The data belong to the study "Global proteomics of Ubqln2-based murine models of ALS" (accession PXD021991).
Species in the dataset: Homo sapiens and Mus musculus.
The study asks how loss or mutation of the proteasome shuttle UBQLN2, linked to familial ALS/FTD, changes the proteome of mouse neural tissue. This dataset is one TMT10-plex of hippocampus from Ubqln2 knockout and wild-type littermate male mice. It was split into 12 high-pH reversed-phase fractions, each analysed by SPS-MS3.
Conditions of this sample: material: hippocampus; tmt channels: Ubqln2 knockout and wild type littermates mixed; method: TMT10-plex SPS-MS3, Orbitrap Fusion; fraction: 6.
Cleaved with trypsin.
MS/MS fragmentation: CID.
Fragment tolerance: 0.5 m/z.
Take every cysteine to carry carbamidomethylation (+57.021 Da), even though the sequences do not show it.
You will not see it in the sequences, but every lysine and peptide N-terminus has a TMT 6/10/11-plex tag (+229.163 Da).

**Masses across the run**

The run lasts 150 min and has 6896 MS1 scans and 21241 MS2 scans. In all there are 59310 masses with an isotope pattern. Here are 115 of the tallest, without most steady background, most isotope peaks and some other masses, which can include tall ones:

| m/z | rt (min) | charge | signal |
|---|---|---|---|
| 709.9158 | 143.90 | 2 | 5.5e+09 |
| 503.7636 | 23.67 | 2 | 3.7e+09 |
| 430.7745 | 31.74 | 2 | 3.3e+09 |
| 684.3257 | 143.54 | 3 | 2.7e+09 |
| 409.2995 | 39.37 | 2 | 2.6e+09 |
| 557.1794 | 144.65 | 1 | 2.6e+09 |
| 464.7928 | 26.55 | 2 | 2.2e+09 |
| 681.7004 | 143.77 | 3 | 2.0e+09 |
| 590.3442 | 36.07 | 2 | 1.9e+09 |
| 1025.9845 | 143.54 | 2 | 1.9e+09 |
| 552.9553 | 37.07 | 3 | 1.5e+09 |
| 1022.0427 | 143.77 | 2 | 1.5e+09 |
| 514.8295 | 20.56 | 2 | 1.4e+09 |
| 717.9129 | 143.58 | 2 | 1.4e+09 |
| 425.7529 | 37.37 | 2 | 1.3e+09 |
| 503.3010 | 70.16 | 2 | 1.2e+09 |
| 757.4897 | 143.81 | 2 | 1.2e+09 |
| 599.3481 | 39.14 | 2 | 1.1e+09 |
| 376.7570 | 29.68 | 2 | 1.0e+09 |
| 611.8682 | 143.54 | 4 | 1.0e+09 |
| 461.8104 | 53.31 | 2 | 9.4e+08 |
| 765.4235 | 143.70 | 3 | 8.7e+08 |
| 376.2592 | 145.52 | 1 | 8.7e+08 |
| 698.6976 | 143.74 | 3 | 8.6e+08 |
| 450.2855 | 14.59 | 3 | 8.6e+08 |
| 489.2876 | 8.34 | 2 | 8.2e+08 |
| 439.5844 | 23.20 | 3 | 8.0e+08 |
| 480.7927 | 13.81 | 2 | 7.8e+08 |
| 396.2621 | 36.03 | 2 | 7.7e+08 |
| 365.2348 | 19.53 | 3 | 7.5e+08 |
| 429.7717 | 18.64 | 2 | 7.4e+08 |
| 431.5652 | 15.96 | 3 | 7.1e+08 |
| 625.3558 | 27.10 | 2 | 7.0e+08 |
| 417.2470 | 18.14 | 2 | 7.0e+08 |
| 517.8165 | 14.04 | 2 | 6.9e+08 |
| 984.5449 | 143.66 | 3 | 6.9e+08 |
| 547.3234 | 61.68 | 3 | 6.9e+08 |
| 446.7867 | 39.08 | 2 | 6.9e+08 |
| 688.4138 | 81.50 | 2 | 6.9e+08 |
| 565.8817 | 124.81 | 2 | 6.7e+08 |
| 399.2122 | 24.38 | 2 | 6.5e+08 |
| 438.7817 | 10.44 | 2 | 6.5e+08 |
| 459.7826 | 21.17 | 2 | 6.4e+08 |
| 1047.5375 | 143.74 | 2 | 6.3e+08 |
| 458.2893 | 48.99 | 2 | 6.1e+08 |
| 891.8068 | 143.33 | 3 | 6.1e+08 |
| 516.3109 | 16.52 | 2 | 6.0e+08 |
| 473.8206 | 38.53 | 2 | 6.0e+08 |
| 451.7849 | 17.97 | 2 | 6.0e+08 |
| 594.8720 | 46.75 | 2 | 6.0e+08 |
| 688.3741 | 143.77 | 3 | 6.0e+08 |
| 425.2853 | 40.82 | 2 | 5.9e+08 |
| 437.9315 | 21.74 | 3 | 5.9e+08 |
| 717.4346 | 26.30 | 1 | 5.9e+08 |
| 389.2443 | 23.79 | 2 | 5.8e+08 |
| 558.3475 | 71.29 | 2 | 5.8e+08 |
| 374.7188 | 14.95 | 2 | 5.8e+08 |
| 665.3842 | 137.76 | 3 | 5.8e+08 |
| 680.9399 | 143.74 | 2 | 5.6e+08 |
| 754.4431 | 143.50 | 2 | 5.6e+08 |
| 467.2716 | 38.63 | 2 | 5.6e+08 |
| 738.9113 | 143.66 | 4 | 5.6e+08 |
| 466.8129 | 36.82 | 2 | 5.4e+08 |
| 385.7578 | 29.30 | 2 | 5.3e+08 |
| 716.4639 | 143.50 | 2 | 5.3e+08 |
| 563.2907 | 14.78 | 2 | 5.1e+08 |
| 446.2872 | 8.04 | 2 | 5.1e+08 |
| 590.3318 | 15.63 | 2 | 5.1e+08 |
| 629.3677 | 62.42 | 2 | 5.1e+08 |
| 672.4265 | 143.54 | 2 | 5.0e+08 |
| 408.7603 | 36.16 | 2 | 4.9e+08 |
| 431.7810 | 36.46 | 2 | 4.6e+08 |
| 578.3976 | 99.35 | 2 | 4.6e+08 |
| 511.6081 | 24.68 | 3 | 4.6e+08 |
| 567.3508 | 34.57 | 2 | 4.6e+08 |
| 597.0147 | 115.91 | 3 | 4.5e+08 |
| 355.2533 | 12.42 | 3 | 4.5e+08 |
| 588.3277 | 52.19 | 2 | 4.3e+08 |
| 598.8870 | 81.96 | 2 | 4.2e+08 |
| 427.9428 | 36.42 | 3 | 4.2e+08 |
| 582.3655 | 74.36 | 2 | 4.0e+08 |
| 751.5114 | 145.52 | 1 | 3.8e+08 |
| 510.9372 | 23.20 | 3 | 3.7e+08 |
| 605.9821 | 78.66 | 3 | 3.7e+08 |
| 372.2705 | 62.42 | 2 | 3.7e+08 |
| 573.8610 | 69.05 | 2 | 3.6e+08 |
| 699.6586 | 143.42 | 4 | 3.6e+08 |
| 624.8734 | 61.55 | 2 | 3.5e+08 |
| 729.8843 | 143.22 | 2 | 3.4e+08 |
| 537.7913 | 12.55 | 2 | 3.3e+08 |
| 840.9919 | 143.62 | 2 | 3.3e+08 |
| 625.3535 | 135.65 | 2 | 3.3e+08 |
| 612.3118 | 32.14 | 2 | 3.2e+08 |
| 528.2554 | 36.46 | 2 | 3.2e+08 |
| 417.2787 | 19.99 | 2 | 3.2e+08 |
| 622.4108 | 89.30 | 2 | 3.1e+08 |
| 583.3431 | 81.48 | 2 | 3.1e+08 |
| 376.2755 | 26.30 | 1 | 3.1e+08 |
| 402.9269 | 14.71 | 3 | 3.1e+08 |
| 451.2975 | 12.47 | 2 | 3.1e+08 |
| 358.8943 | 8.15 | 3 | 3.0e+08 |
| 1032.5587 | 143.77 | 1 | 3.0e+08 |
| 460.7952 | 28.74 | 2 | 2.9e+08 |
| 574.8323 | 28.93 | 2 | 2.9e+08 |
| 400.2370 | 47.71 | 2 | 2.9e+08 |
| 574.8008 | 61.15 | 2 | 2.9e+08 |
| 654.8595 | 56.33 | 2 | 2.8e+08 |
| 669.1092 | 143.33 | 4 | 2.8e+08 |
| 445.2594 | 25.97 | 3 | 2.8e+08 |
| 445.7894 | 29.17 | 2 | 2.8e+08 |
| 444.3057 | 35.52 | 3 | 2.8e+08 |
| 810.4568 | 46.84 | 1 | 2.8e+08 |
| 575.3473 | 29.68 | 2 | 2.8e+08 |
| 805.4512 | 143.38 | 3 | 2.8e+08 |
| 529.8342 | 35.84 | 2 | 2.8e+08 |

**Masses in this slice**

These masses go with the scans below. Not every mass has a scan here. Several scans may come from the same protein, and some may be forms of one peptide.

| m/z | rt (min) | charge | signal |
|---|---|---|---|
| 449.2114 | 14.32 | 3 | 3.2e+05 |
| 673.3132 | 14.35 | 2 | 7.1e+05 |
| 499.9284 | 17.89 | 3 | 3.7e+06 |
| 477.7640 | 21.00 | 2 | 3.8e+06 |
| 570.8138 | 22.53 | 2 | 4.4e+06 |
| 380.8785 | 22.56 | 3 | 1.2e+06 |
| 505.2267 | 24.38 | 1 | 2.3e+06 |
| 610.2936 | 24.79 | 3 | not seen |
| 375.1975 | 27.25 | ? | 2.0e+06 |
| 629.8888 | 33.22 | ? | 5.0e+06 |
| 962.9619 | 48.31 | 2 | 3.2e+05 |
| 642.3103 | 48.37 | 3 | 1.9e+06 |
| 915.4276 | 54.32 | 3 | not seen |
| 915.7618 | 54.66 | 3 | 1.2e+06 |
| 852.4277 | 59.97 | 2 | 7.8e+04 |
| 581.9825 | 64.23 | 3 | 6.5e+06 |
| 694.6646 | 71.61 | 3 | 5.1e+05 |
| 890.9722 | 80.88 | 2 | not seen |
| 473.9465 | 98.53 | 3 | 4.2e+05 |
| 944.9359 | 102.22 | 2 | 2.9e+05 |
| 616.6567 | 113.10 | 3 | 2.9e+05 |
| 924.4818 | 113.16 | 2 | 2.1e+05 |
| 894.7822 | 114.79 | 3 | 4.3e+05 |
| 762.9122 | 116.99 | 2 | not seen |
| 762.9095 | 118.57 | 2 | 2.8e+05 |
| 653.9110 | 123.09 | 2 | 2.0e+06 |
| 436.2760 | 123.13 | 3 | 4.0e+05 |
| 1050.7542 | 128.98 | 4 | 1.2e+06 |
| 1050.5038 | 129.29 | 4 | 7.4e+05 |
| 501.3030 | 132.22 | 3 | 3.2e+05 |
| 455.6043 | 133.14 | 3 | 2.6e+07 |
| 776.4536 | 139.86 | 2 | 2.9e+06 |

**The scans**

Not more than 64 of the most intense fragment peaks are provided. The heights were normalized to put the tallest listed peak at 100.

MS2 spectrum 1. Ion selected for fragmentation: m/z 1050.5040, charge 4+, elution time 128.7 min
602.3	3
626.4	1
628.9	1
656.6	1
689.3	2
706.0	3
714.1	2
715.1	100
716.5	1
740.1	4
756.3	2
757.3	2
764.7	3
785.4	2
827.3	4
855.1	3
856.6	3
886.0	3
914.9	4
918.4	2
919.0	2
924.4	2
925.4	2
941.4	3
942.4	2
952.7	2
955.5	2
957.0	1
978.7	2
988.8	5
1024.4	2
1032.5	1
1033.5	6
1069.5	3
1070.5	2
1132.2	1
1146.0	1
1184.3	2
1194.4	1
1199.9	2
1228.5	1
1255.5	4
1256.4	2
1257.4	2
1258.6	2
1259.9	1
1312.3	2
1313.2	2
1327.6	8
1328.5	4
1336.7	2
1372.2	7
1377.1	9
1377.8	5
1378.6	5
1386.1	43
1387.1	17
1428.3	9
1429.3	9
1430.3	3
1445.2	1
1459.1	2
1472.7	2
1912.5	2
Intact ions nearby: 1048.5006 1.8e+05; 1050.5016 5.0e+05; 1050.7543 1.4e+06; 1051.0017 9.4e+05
Putative IDs:
1. IVEGQGQGADAGPSADEVNNNTCSAVPPEGLMDSPEK: fairly confident, 90%
Explained peaks:
m/z 715.1: y11++
m/z 1386.1: b26++
m/z 1377.1: b26-H2O++
m/z 1327.6: b25-H2O++
m/z 1255.5: b11+
m/z 941.4: b7+
m/z 1069.5: b9+
m/z 602.3: y3+
m/z 689.3: y4+
m/z 924.4: b7-NH3+
m/z 942.4: b7+ 13C
m/z 1256.4: b11+ 13C
m/z 1070.5: b9+ 13C

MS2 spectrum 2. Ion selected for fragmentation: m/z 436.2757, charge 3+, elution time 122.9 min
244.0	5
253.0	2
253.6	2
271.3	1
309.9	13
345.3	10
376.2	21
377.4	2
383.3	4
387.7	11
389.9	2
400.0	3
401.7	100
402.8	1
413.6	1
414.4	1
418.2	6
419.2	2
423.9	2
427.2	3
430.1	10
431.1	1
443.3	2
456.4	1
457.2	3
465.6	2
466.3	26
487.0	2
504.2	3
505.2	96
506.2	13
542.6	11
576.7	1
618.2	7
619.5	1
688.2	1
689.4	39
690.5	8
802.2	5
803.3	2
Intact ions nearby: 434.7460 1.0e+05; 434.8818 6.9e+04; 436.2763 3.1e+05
Putative IDs:
1. LAQFIEK: confident, 98%
Explained peaks:
m/z 401.7: b5++
m/z 505.2: y2+
m/z 689.4: b4+
m/z 466.3: b6++
m/z 376.2: y1+
m/z 506.2: y2+ 13C
m/z 309.9: y3++
m/z 430.1: prec-H2O+++
m/z 345.3: b4++
m/z 690.5: b4+ 13C
m/z 618.2: y3+
m/z 802.2: b5+
m/z 383.3: y4++
m/z 457.2: b6-H2O++
m/z 803.3: b5+ 13C

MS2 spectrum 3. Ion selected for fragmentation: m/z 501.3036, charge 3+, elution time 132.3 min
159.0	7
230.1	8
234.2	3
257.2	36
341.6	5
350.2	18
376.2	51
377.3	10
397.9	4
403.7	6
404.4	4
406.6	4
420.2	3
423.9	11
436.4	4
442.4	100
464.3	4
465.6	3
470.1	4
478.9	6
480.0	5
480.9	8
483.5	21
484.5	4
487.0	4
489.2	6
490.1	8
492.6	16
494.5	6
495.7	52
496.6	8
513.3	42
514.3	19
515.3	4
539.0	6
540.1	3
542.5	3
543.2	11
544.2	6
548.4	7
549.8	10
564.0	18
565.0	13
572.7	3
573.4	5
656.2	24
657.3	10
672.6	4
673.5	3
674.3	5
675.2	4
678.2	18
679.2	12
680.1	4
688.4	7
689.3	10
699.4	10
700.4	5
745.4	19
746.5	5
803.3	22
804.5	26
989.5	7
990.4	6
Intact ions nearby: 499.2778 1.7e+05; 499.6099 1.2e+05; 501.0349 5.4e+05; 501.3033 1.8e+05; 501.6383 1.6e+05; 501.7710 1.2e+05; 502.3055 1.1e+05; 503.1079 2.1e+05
Putative IDs:
1. DVVIFWHK: fairly confident, 95%
Explained peaks:
m/z 376.2: y1+
m/z 513.3: y2+
m/z 257.2: y2++
m/z 656.2: b4+
m/z 803.3: b5+
m/z 514.3: y2+ 13C
m/z 564.0: b7++
m/z 350.2: y3++
m/z 423.9: y4++
m/z 543.2: b3+
m/z 657.3: b4+ 13C
m/z 377.3: y1+ 13C
m/z 699.4: y3+
m/z 989.5: b6+
m/z 159.0: imm(W)
m/z 700.4: y3+ 13C

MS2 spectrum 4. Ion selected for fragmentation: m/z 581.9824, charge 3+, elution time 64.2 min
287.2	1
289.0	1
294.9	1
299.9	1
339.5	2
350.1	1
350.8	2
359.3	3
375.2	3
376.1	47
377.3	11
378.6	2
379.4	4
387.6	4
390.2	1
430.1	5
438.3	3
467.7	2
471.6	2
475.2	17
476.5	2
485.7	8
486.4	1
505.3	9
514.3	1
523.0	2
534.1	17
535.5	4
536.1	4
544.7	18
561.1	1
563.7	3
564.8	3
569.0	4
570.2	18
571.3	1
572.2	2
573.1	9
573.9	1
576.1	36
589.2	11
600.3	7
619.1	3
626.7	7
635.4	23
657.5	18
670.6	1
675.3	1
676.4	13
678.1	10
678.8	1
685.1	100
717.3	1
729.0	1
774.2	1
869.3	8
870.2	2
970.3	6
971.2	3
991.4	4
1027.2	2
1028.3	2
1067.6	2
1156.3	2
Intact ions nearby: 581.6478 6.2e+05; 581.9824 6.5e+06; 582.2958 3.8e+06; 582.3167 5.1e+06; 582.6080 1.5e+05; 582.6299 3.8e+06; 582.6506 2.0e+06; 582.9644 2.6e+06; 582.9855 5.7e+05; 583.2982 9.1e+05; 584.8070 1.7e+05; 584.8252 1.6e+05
Putative IDs:
1. PYESYTGQNVK: confident, 99%
Explained peaks:
m/z 685.1: b10++
m/z 376.1: y1+
m/z 576.1: prec-H2O+++
m/z 635.4: b9++
m/z 475.2: y2+
m/z 377.3: y1+ 13C
m/z 589.2: y3+
m/z 505.3: b7-H2O++
m/z 485.7: b6++
m/z 869.3: b5+
m/z 970.3: b6+
m/z 387.6: y5++
m/z 569.0: b8-H2O++
m/z 563.7: y8++
m/z 971.2: b6+ 13C
m/z 619.1: b3+
m/z 438.3: y6++
m/z 572.2: y3-NH3+
m/z 476.5: b6-H2O++
m/z 378.6: y5-H2O++
m/z 870.2: b5+ 13C

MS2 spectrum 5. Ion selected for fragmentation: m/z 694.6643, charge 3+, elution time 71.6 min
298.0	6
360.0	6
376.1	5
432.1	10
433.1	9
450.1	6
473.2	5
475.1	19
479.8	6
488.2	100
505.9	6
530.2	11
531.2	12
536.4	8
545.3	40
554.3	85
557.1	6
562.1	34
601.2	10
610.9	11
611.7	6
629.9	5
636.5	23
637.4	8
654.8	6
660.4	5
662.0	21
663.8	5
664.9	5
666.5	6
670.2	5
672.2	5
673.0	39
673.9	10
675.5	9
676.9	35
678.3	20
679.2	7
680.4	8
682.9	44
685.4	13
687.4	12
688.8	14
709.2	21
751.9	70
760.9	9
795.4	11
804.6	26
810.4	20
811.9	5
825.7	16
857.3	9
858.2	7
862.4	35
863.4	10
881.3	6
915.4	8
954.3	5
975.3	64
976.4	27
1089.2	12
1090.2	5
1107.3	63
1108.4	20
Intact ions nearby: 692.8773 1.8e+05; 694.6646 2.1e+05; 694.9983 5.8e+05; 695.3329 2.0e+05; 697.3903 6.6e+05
Putative IDs:
1. GCTEGQLPEATFSDGQR: confident, 99%
Explained peaks:
m/z 488.2: b7++
m/z 554.3: y10++
m/z 751.9: b12-H2O++
m/z 975.3: b7+
m/z 1107.3: y10+
m/z 862.4: b6+ or b14++
m/z 562.1: y5+
m/z 976.4: b7+ 13C
m/z 804.6: b13++
m/z 709.2: y6+
m/z 810.4: y7+
m/z 1108.4: y10+ 13C
m/z 678.3: b11-H2O++
m/z 475.1: y4+
m/z 688.8: prec-H2O+++
m/z 687.4: b11++
m/z 610.9: y11++
m/z 530.2: b3-H2O+
m/z 795.4: b13-H2O++
m/z 601.2: b9++
m/z 432.1: y8-H2O++ or b6++
m/z 760.9: b12++
m/z 360.0: y3+
m/z 505.9: y9++
m/z 954.3: b16++

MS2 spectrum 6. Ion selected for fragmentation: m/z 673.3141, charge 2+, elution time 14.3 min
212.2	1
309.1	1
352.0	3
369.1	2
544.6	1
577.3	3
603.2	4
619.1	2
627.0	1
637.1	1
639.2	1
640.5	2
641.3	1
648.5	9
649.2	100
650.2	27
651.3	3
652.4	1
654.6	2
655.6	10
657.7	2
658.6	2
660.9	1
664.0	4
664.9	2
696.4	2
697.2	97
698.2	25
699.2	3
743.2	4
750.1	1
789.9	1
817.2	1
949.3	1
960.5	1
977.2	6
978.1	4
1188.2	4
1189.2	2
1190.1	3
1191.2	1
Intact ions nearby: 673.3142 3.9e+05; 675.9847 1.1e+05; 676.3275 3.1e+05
Putative IDs:
1. GCSDPACPPR: fairly confident, 85%
Explained peaks:
m/z 649.2: b4+
m/z 697.2: y6+
m/z 650.2: b4+ 13C
m/z 698.2: y6+ 13C
m/z 977.2: b7+
m/z 978.1: b7+ 13C
m/z 352.0: y3-NH3+
m/z 369.1: y3+

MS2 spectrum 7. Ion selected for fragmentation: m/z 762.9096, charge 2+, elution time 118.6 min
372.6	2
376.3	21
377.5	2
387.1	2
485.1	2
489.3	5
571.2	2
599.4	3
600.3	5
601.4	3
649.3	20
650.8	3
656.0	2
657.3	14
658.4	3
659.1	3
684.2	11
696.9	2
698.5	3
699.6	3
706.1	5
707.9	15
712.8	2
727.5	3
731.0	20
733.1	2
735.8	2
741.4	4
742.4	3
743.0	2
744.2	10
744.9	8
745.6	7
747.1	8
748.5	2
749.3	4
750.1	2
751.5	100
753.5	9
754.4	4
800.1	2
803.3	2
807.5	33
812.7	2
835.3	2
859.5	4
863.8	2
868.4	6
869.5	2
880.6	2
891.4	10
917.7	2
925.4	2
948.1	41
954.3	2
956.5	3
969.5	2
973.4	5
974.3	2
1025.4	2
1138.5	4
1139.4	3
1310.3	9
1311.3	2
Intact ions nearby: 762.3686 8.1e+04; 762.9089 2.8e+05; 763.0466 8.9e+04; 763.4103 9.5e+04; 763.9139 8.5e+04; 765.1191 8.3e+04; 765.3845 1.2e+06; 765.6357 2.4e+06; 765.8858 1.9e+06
Putative IDs:
1. ADALPEGAALN[Deamidated]GPV: tentative, 55%
Explained peaks:
m/z 1310.3: b12+
m/z 753.5: prec-H2O++
m/z 600.3: b4+
m/z 1138.5: b10+
m/z 1139.4: b10+ 13C
m/z 601.4: b4+ 13C
m/z 387.1: y4+
m/z 925.4: y10+
m/z 1025.4: b9+
m/z 954.3: b8+
m/z 571.2: y6+
m/z 1311.3: b12+ 13C

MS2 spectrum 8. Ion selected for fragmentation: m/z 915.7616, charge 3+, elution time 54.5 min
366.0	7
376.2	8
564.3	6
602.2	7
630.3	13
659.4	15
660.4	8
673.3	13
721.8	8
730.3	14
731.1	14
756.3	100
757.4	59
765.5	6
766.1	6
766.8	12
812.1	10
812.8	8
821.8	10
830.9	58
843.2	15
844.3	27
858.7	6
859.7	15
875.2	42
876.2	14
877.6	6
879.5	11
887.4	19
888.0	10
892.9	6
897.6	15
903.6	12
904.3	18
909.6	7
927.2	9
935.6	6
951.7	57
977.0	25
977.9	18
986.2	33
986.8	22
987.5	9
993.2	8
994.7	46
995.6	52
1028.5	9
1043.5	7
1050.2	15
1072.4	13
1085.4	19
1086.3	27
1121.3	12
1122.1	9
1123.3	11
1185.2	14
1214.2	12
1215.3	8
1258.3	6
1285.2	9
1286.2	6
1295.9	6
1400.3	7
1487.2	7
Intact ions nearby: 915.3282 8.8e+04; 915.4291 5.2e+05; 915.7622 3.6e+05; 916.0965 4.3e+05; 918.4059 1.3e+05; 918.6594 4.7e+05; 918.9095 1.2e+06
Putative IDs:
1. CSSPVDMDHSNAEGGQSPGPEK via the M+1 peak: confident, 98%
Explained peaks:
m/z 756.3: y5+
m/z 757.4: y5+ 13C
m/z 951.7: b16++
m/z 994.7: b17++
m/z 875.2: b6+
m/z 986.2: b17-H2O++ or b17-NH3++
m/z 887.4: b15++
m/z 1085.4: y9+
m/z 659.4: y4+
m/z 843.2: y6+
m/z 730.3: b11++
m/z 876.2: b6+ 13C
m/z 1185.2: b21++
m/z 1072.4: b19++
m/z 673.3: b10++
m/z 1121.3: b8+
m/z 1214.2: y10+
m/z 812.1: y14++
m/z 821.8: b13-NH3++ or b13-H2O++
m/z 1122.1: b8+ 13C
m/z 1028.5: y8+
m/z 376.2: y1+
m/z 1215.3: y10+ 13C
m/z 993.2: y17++
m/z 660.4: y4+ 13C
m/z 602.2: y3+
m/z 1043.5: b18++
m/z 1258.3: b9+
m/z 766.1: b12++
m/z 935.6: y16++
m/z 858.7: b14++
m/z 564.3: b3+

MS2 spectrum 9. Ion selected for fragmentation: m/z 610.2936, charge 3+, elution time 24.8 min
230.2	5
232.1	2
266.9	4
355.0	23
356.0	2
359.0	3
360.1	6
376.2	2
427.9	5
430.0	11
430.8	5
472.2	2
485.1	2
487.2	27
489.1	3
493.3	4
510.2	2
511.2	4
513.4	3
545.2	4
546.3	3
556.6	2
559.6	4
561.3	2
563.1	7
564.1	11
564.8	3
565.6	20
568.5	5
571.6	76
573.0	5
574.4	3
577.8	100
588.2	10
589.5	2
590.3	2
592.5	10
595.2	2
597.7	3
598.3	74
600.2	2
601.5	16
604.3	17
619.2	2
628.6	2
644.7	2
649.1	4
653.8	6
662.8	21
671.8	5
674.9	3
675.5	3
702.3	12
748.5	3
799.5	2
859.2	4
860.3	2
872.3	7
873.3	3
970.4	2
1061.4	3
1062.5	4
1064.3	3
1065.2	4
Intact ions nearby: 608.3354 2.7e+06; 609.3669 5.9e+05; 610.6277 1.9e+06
Putative IDs: unidentified

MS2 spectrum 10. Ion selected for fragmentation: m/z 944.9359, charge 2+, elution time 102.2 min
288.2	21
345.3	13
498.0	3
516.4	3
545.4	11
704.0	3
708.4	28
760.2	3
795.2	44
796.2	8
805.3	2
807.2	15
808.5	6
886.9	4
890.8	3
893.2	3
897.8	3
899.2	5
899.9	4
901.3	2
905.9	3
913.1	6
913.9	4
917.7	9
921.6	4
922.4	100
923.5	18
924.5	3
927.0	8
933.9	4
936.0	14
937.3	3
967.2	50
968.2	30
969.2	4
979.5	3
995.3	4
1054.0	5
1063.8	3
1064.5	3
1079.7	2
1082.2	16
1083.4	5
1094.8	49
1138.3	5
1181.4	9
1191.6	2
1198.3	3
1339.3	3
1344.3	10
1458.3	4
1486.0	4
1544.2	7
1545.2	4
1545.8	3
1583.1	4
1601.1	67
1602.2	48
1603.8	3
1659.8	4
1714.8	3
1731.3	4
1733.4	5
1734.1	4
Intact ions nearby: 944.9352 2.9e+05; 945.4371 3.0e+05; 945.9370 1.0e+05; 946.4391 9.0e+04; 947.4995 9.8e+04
Putative IDs:
1. DSLYVDGDCTMDIR: confident, 99%
Explained peaks:
m/z 922.4: b6+
m/z 967.2: y8+
m/z 1094.8: b8+
m/z 795.2: y6+
m/z 968.2: y8+ 13C
m/z 708.4: b4+
m/z 288.2: y2+
m/z 923.5: b6+ 13C
m/z 1082.2: y9+
m/z 807.2: b5+
m/z 936.0: prec-H2O++
m/z 345.3: b1+
m/z 545.4: b3+
m/z 1344.3: y11+
m/z 1181.4: y10+
m/z 796.2: y6+ 13C
m/z 979.5: b7+
m/z 893.2: y7-NH3+
m/z 1714.8: b13+

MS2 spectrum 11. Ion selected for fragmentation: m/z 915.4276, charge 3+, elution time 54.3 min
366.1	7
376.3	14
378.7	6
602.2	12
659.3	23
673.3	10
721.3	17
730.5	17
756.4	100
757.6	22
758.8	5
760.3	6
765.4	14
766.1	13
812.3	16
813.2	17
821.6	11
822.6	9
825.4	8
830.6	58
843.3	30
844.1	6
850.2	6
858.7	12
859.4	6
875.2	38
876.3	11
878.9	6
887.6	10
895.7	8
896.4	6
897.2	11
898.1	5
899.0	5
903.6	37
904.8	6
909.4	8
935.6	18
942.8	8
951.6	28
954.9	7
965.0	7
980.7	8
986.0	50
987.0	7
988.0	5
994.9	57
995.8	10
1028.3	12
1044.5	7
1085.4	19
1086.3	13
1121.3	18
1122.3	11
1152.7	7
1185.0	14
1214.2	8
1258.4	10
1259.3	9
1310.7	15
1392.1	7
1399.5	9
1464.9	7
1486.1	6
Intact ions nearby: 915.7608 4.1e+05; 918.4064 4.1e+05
Putative IDs:
1. CSSPVDMDHSNAEGGQSPGPEK: confident, 99%
Explained peaks:
m/z 756.4: y5+
m/z 830.6: b13++
m/z 994.9: b17++
m/z 986.0: b17-H2O++
m/z 875.2: b6+
m/z 843.3: y6+
m/z 951.6: b16++
m/z 659.3: y4+
m/z 757.6: y5+ 13C
m/z 1085.4: y9+
m/z 1121.3: b8+
m/z 935.6: y16++
m/z 721.3: b11-H2O++
m/z 730.5: b11++
m/z 812.3: y14++
m/z 1185.0: b21++
m/z 766.1: b12++
m/z 1086.3: y9+ 13C
m/z 602.2: y3+
m/z 858.7: b14++
m/z 1028.3: y8+
m/z 876.3: b6+ 13C
m/z 1122.3: b8+ 13C
m/z 673.3: b10++
m/z 1258.4: b9+
m/z 887.6: b15++
m/z 1399.5: y12+
m/z 1259.3: b9+ 13C
m/z 825.4: y6-H2O+
m/z 909.4: prec-H2O+++
m/z 760.3: b5+
m/z 844.1: y6+ 13C
m/z 378.7: y5++

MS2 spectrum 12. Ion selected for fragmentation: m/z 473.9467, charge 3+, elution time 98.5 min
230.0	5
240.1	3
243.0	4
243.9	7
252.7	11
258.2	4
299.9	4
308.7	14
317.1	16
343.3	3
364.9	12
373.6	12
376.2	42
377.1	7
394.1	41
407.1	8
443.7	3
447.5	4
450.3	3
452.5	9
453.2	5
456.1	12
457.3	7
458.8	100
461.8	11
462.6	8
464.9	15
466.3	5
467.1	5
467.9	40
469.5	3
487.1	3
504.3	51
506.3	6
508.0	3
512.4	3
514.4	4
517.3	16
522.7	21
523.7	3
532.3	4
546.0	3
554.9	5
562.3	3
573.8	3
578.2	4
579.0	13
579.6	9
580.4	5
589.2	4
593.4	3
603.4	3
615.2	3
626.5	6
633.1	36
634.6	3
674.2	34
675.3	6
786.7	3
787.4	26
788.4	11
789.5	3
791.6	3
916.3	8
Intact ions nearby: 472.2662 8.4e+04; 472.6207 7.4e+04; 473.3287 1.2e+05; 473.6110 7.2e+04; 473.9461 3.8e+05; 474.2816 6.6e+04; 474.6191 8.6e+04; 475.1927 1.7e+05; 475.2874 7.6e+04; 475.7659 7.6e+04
Putative IDs:
1. EFPALEQK: confident, 99%
Explained peaks:
m/z 458.8: b6++
m/z 504.3: y2+
m/z 376.2: y1+
m/z 394.1: b5++
m/z 467.9: prec-H2O+++
m/z 633.1: y3+
m/z 674.2: b4+
m/z 787.4: b5+
m/z 317.1: y3++
m/z 373.6: y4++
m/z 252.7: y2++
m/z 788.4: b5+ 13C
m/z 916.3: b6+
m/z 377.1: y1+ 13C
m/z 506.3: b2+
m/z 675.3: b4+ 13C
m/z 603.4: b3+

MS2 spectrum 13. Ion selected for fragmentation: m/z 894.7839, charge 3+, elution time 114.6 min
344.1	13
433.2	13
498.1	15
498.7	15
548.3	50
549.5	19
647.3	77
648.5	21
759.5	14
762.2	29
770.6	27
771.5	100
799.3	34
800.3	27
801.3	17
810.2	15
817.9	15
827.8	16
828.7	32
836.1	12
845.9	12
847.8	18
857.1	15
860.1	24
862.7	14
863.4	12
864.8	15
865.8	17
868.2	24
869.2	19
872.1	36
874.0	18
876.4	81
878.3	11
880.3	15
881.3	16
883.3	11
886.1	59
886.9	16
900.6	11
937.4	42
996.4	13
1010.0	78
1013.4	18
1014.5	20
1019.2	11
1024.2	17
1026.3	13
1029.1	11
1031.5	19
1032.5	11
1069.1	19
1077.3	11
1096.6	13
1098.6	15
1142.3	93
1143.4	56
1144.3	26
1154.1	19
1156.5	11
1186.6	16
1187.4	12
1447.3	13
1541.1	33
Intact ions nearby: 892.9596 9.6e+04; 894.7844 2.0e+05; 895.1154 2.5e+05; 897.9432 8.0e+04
Putative IDs:
1. GGGEAVVTLEPCEGADTYVN[Deamidated]GK: confident, 98%
Explained peaks:
m/z 1142.3: b10+
m/z 647.3: y4+
m/z 886.1: b16++
m/z 1143.4: b10+ 13C
m/z 548.3: y3+
m/z 937.4: b17++
m/z 799.3: b7+
m/z 828.7: b15++
m/z 648.5: y4+ 13C
m/z 1154.1: b21++
m/z 1013.4: b9+
m/z 810.2: y5+
m/z 433.2: y2+
m/z 1026.3: y7+
m/z 344.1: b2+
m/z 900.6: b8+
m/z 1077.3: y18++

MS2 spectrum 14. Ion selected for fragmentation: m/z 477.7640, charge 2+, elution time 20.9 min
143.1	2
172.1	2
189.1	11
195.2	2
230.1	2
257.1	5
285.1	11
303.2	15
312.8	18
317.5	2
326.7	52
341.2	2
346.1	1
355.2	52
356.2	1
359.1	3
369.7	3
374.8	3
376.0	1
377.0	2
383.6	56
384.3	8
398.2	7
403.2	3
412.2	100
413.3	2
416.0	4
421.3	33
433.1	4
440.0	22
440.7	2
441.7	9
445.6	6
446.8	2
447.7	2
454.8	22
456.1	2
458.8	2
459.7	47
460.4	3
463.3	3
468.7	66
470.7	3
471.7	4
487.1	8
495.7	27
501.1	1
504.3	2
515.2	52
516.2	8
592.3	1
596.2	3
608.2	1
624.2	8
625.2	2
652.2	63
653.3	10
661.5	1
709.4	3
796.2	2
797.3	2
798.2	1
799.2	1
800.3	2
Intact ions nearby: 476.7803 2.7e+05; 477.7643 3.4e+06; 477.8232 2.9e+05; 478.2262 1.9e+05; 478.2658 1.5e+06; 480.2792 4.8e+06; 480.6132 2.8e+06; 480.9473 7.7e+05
Putative IDs:
1. EGVHGGGL: confident, 99%
Explained peaks:
m/z 412.2: b7++
m/z 468.7: prec-H2O++
m/z 652.2: b4+
m/z 383.6: b6++
m/z 326.7: b4++
m/z 515.2: b3+
m/z 355.2: b5++
m/z 440.0: y5+
m/z 303.2: y4+
m/z 285.1: y4-H2O+
m/z 189.1: y2+
m/z 653.3: b4+ 13C
m/z 487.1: a3+
m/z 516.2: b3+ 13C
m/z 624.2: a4+
m/z 398.2: b2-H2O+
m/z 416.0: b2+
m/z 359.1: b1+
m/z 709.4: b5+
m/z 596.2: y7+

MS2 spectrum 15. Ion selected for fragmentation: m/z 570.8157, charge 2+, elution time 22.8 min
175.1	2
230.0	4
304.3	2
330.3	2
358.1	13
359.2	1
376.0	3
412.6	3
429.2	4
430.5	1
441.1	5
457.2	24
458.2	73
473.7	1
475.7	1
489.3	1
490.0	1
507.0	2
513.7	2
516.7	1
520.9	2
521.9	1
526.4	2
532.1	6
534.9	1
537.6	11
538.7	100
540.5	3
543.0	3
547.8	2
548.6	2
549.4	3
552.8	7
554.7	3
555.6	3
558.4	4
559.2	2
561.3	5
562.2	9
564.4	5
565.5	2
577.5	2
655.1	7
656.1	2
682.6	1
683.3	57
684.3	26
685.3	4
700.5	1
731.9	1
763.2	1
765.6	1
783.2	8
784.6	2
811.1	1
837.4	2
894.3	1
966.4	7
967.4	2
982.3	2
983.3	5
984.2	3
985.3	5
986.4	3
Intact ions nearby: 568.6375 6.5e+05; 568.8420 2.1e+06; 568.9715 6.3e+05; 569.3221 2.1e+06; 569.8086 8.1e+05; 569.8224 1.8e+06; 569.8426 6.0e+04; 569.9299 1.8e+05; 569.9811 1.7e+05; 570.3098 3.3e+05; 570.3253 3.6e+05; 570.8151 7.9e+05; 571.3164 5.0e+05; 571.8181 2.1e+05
Putative IDs:
1. QVPEPGER: fairly confident, 95%
Explained peaks:
m/z 458.2: y4+
m/z 683.3: b4+
m/z 457.2: b2+
m/z 358.1: b1+
m/z 783.2: y7+
m/z 966.4: b7+
m/z 441.1: y4-NH3+
m/z 429.2: a2+
m/z 175.1: y1+
m/z 330.3: a1+
m/z 967.4: b7+ 13C
m/z 359.2: b1+ 13C

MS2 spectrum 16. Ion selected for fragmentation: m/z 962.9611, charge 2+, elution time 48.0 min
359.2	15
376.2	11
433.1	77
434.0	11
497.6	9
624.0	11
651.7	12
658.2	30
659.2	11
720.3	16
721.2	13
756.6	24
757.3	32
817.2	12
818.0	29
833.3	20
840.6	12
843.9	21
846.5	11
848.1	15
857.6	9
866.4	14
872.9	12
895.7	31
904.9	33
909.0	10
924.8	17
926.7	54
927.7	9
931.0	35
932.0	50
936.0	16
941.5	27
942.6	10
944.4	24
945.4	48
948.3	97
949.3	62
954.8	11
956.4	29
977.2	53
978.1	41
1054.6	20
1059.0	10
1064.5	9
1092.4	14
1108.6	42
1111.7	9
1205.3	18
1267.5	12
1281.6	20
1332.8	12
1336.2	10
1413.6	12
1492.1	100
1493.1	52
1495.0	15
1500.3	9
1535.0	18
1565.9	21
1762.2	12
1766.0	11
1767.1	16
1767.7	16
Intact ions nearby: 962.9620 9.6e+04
Putative IDs:
1. ECSNLDCPATDGK: confident, 99%
Explained peaks:
m/z 948.3: b6+
m/z 433.1: y2+
m/z 949.3: b6+ 13C
m/z 977.2: y7+
m/z 1108.6: b7+
m/z 978.1: y7+ 13C
m/z 833.3: b5+
m/z 1205.3: b8+ or y9+
m/z 720.3: y5+ or b4+
m/z 359.2: b1+
m/z 1092.4: y8+
m/z 817.2: y6+
m/z 376.2: y1+
m/z 434.0: y2+ 13C

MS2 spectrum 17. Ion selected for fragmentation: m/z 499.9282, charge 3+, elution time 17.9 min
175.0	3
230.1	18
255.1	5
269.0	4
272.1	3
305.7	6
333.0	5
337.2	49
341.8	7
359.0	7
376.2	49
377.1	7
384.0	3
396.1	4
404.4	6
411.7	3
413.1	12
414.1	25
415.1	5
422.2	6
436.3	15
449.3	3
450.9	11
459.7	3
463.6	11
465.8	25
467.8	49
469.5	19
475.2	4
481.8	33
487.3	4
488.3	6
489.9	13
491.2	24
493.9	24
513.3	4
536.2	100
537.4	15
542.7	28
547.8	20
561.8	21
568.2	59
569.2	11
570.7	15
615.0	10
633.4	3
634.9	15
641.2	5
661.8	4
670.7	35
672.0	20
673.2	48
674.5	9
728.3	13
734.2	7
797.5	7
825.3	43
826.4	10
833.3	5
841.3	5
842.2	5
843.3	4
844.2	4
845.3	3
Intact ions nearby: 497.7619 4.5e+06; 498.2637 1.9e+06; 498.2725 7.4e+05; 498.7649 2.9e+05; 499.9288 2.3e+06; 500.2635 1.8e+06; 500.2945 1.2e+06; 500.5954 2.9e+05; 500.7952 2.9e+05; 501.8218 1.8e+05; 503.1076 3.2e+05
Putative IDs:
1. PSPGPCHCK: confident, 99%
Explained peaks:
m/z 536.2: y2+
m/z 568.2: b4+
m/z 337.2: y3++
m/z 376.2: y1+
m/z 673.2: y3+
m/z 825.3: b6+
m/z 481.8: b7++
m/z 542.7: y7++
m/z 414.1: b2+
m/z 465.8: y5++
m/z 561.8: b8++
m/z 413.1: b6++
m/z 569.2: b4+ 13C
m/z 826.4: b6+ 13C
m/z 377.1: y1+ 13C
m/z 833.3: y4+
m/z 415.1: b2+ 13C

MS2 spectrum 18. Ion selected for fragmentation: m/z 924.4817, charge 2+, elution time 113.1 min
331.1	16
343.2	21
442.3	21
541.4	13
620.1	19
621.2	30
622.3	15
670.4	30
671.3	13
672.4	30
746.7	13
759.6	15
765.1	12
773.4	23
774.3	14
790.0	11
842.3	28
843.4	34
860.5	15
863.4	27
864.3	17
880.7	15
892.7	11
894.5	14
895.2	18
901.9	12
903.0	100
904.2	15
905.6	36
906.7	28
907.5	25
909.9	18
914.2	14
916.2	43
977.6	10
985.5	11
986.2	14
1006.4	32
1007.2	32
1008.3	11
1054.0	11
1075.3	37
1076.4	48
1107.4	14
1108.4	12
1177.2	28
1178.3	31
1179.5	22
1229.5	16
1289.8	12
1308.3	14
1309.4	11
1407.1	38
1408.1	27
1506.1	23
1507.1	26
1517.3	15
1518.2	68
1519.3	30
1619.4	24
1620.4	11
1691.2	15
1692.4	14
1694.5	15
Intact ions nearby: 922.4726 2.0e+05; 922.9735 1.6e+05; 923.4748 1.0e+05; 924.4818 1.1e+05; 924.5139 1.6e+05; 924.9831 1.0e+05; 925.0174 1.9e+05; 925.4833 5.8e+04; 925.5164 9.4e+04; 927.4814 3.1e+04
Putative IDs:
1. LVVEATPCETGWTR: confident, 99%
Explained peaks:
m/z 916.2: prec-NH3++
m/z 1006.4: y8+
m/z 1178.3: y10+
m/z 670.4: b4+
m/z 842.3: b6+
m/z 1179.5: y10+ 13C
m/z 343.2: b1+
m/z 442.3: b2+
m/z 620.1: y5+
m/z 1107.4: y9+
m/z 541.4: b3+
m/z 671.3: b4+ 13C
m/z 1108.4: y9+ 13C

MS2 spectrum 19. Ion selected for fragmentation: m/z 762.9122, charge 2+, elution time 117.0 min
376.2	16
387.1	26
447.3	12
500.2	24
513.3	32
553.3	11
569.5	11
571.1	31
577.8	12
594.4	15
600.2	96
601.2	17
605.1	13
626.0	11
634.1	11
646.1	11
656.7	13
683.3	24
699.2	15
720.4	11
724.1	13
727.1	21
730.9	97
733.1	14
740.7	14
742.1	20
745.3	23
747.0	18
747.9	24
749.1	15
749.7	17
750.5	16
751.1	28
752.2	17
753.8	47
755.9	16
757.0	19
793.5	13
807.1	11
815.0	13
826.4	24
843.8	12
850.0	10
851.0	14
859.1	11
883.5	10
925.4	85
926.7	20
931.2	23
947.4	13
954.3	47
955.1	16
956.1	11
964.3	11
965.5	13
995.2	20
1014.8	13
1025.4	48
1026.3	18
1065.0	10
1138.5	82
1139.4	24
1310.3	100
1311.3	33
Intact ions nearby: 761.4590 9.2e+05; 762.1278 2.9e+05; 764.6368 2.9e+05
Putative IDs:
1. ADALPEGAALN[Deamidated]GPV: fairly confident, 95%
Explained peaks:
m/z 600.2: b4+
m/z 925.4: y10+
m/z 1138.5: b10+
m/z 1025.4: b9+
m/z 954.3: b8+
m/z 753.8: prec-H2O++
m/z 571.1: y6+
m/z 387.1: y4+
m/z 1139.4: b10+ 13C
m/z 500.2: y5+
m/z 826.4: b6+
m/z 1026.3: b9+ 13C
m/z 601.2: b4+ 13C
m/z 955.1: b8+ 13C
m/z 699.2: y8+
m/z 883.5: b7+

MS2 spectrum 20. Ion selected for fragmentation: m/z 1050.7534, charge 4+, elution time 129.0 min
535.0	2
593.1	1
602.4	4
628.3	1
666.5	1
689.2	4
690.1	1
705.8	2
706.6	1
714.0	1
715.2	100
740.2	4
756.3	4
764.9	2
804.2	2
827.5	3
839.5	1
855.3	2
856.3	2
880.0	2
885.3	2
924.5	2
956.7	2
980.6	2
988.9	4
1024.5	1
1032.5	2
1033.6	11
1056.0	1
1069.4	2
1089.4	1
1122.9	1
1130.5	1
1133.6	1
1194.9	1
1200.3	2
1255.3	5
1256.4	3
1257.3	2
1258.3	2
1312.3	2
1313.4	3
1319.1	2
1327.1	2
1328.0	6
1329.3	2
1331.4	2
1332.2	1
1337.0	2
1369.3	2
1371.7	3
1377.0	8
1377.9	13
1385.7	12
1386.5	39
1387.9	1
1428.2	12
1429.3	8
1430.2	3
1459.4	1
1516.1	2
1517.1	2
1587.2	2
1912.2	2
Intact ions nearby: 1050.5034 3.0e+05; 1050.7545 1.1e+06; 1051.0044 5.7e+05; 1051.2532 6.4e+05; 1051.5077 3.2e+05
Putative IDs:
1. IVEGQGQGADAGPSADEVNNNTCSAVPPEGLMDSPEK via the M+1 peak: tentative, 55%
2. IVEGQGQGADAGPSADEVN[Deamidated]NNTCSAVPPEGLMDSPEK: doubtful, 10%
3. IVEGQGQGADAGPSADEVNNN[Deamidated]TCSAVPPEGLMDSPEK: doubtful, 10%
4. IVEGQGQGADAGPSADEVNN[Deamidated]NTCSAVPPEGLMDSPEK: doubtful, 10%
Explained peaks (best match):
m/z 715.2: y11++
m/z 1386.5: b26++
m/z 1377.9: b26-NH3++
m/z 1428.2: y11+
m/z 1377.0: b26-H2O++
m/z 1429.3: y11+ 13C
m/z 1255.3: b11+
m/z 602.4: y3+
m/z 756.3: b5+
m/z 689.2: y4+
m/z 1256.4: b11+ 13C
m/z 1313.4: y10-H2O+
m/z 1331.4: y10+
m/z 1312.3: b12+
m/z 690.1: y4+ 13C

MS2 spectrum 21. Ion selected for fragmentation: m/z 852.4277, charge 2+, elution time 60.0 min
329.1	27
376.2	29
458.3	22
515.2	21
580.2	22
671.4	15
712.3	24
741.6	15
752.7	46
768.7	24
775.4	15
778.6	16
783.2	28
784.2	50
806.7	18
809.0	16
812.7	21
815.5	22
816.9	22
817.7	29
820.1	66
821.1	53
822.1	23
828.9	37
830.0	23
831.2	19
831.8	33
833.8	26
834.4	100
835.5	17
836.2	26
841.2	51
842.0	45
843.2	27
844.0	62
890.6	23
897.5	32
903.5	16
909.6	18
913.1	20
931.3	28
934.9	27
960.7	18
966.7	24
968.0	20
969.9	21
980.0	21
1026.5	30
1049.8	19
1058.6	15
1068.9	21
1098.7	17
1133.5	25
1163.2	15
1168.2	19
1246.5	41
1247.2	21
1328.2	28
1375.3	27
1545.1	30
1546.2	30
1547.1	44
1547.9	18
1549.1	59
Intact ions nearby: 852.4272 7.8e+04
Putative IDs:
1. VEGYGSVCSCK: confident, 99%
Explained peaks:
m/z 1246.5: y9+
m/z 1026.5: y7+
m/z 376.2: y1+
m/z 783.2: y4+
m/z 329.1: b1+
m/z 458.3: b2+
m/z 515.2: b3+
m/z 903.5: b7-H2O+

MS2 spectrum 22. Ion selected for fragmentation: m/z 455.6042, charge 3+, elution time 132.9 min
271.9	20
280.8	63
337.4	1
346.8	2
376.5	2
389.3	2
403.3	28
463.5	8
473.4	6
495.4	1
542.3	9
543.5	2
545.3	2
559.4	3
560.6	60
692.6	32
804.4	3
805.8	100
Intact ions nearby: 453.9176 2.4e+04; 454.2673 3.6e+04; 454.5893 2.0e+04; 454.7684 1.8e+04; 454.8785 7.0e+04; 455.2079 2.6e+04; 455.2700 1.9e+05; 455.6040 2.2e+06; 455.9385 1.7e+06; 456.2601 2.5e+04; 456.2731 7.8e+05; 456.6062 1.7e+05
Putative IDs:
1. WEFIPSK: confident, 99%
Explained peaks:
m/z 805.8: b4+
m/z 280.8: y3++
m/z 560.6: y3+
m/z 692.6: b3+
m/z 403.3: b4++
m/z 271.9: y3-H2O++
m/z 463.5: y2+
m/z 376.5: y1+
m/z 346.8: b3++

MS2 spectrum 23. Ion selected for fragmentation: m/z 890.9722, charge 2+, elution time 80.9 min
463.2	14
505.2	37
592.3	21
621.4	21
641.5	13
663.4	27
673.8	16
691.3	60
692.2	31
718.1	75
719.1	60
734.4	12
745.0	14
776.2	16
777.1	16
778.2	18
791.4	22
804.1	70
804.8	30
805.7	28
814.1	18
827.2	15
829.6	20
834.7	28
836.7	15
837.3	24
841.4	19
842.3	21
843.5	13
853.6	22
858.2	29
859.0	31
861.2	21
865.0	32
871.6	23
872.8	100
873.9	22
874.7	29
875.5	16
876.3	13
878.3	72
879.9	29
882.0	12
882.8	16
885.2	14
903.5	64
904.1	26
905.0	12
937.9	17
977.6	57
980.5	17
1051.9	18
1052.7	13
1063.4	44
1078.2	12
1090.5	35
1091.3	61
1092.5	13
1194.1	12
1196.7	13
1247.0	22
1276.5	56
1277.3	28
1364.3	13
Putative IDs:
1. CDSVLVCPSASK: confident, 99%
Explained peaks:
m/z 718.1: y5+
m/z 878.3: y6+
m/z 903.5: b6+
m/z 691.3: b4+
m/z 977.6: y7+
m/z 1276.5: y10+
m/z 1063.4: b7+
m/z 505.2: b2+
m/z 1090.5: y8+
m/z 692.2: b4+ 13C
m/z 1277.3: y10+ 13C
m/z 663.4: a4+
m/z 592.3: b3+
m/z 621.4: y4+
m/z 776.2: a5+
m/z 463.2: y2+
m/z 882.0: prec-H2O++

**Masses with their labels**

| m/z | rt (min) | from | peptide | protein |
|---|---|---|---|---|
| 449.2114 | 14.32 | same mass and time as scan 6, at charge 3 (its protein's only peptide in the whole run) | GCSDPACPPR | Lrp8 (rests on one peptide) |
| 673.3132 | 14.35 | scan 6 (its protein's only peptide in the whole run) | GCSDPACPPR | Lrp8 (rests on one peptide) |
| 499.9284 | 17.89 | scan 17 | PSPGPCHCK | Kif1a |
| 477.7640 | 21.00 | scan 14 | EGVHGGGL | Pfn2 |
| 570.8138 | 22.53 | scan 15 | QVPEPGER | Adgrb2 |
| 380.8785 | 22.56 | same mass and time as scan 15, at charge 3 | QVPEPGER | Adgrb2 |
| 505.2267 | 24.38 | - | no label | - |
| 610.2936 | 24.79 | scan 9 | no label | - |
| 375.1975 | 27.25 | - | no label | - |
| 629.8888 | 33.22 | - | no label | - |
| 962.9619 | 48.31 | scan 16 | ECSNLDCPATDGK | Adgrb2 |
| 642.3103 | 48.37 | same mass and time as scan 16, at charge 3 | ECSNLDCPATDGK | Adgrb2 |
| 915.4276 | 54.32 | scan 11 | CSSPVDMDHSNAEGGQSPGPEK | Ppp6r2 |
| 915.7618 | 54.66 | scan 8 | CSSPVDMDHSNAEGGQSPGPEK via the M+1 peak | Ppp6r2 |
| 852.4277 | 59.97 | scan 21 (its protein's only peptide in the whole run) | VEGYGSVCSCK | Pomgnt1 (rests on one peptide) |
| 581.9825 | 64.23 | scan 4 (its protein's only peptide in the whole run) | PYESYTGQNVK | Vps26b (rests on one peptide) |
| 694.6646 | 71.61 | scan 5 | GCTEGQLPEATFSDGQR | Wdr81 |
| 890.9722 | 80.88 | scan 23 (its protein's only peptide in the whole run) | CDSVLVCPSASK | Spata2 (rests on one peptide) |
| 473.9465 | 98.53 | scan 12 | EFPALEQK | Nacad |
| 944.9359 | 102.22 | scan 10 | DSLYVDGDCTMDIR | Pfn2 |
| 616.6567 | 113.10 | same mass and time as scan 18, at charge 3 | LVVEATPCETGWTR | Wdr81 |
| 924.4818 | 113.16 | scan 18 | LVVEATPCETGWTR | Wdr81 |
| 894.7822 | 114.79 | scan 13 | GGGEAVVTLEPCEGADTYVN[Deamidated]GK | Kif1a |
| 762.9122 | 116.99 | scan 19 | ADALPEGAALN[Deamidated]GPV | Ppp6r2 |
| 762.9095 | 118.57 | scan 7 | ADALPEGAALN[Deamidated]GPV (uncertain) | Ppp6r2, if the peptide is right |
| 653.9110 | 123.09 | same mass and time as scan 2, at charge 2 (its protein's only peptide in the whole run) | LAQFIEK | Pcbd2 (rests on one peptide) |
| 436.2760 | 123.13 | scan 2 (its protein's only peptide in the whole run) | LAQFIEK | Pcbd2 (rests on one peptide) |
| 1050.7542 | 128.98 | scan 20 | IVEGQGQGADAGPSADEVNNNTCSAVPPEGLMDSPEK via the M+1 peak (uncertain) | Kif1a |
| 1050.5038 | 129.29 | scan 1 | IVEGQGQGADAGPSADEVNNNTCSAVPPEGLMDSPEK | Kif1a |
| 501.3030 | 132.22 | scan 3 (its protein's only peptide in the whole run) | DVVIFWHK | Mcm3ap (rests on one peptide) |
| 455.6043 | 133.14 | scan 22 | WEFIPSK | Atp6v1a |
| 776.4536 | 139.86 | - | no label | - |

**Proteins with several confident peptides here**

- Scans 1, 13, 17 and 20: 3 peptides of Kinesin-like protein KIF1A (Kif1a, P33173). These scans cover residues 549-570, 943-979 and 1123-1131 of its 1695 residues.
- Scans 5 and 18: 2 peptides of WD repeat-containing protein 81 (Wdr81, Q5ND34). These scans cover residues 631-644 and 1442-1458 of its 1934 residues.
- Scans 8, 11 and 19: 2 peptides of Serine/threonine-protein phosphatase 6 regulatory subunit 2 (Ppp6r2, Q8R3Q2). These scans cover residues 744-765 and 910-923 of its 923 residues. Scan 7 may belong here too.
- Scans 10 and 14: 2 peptides of Profilin-2 (Pfn2, Q9JJV2). These scans cover residues 76-89 and 117-124 of its 140 residues.
- Scans 15 and 16: 2 peptides of Adhesion G protein-coupled receptor B2 (Adgrb2, Q8CGM1). These scans cover residues 456-468 and 1428-1435 of its 1561 residues.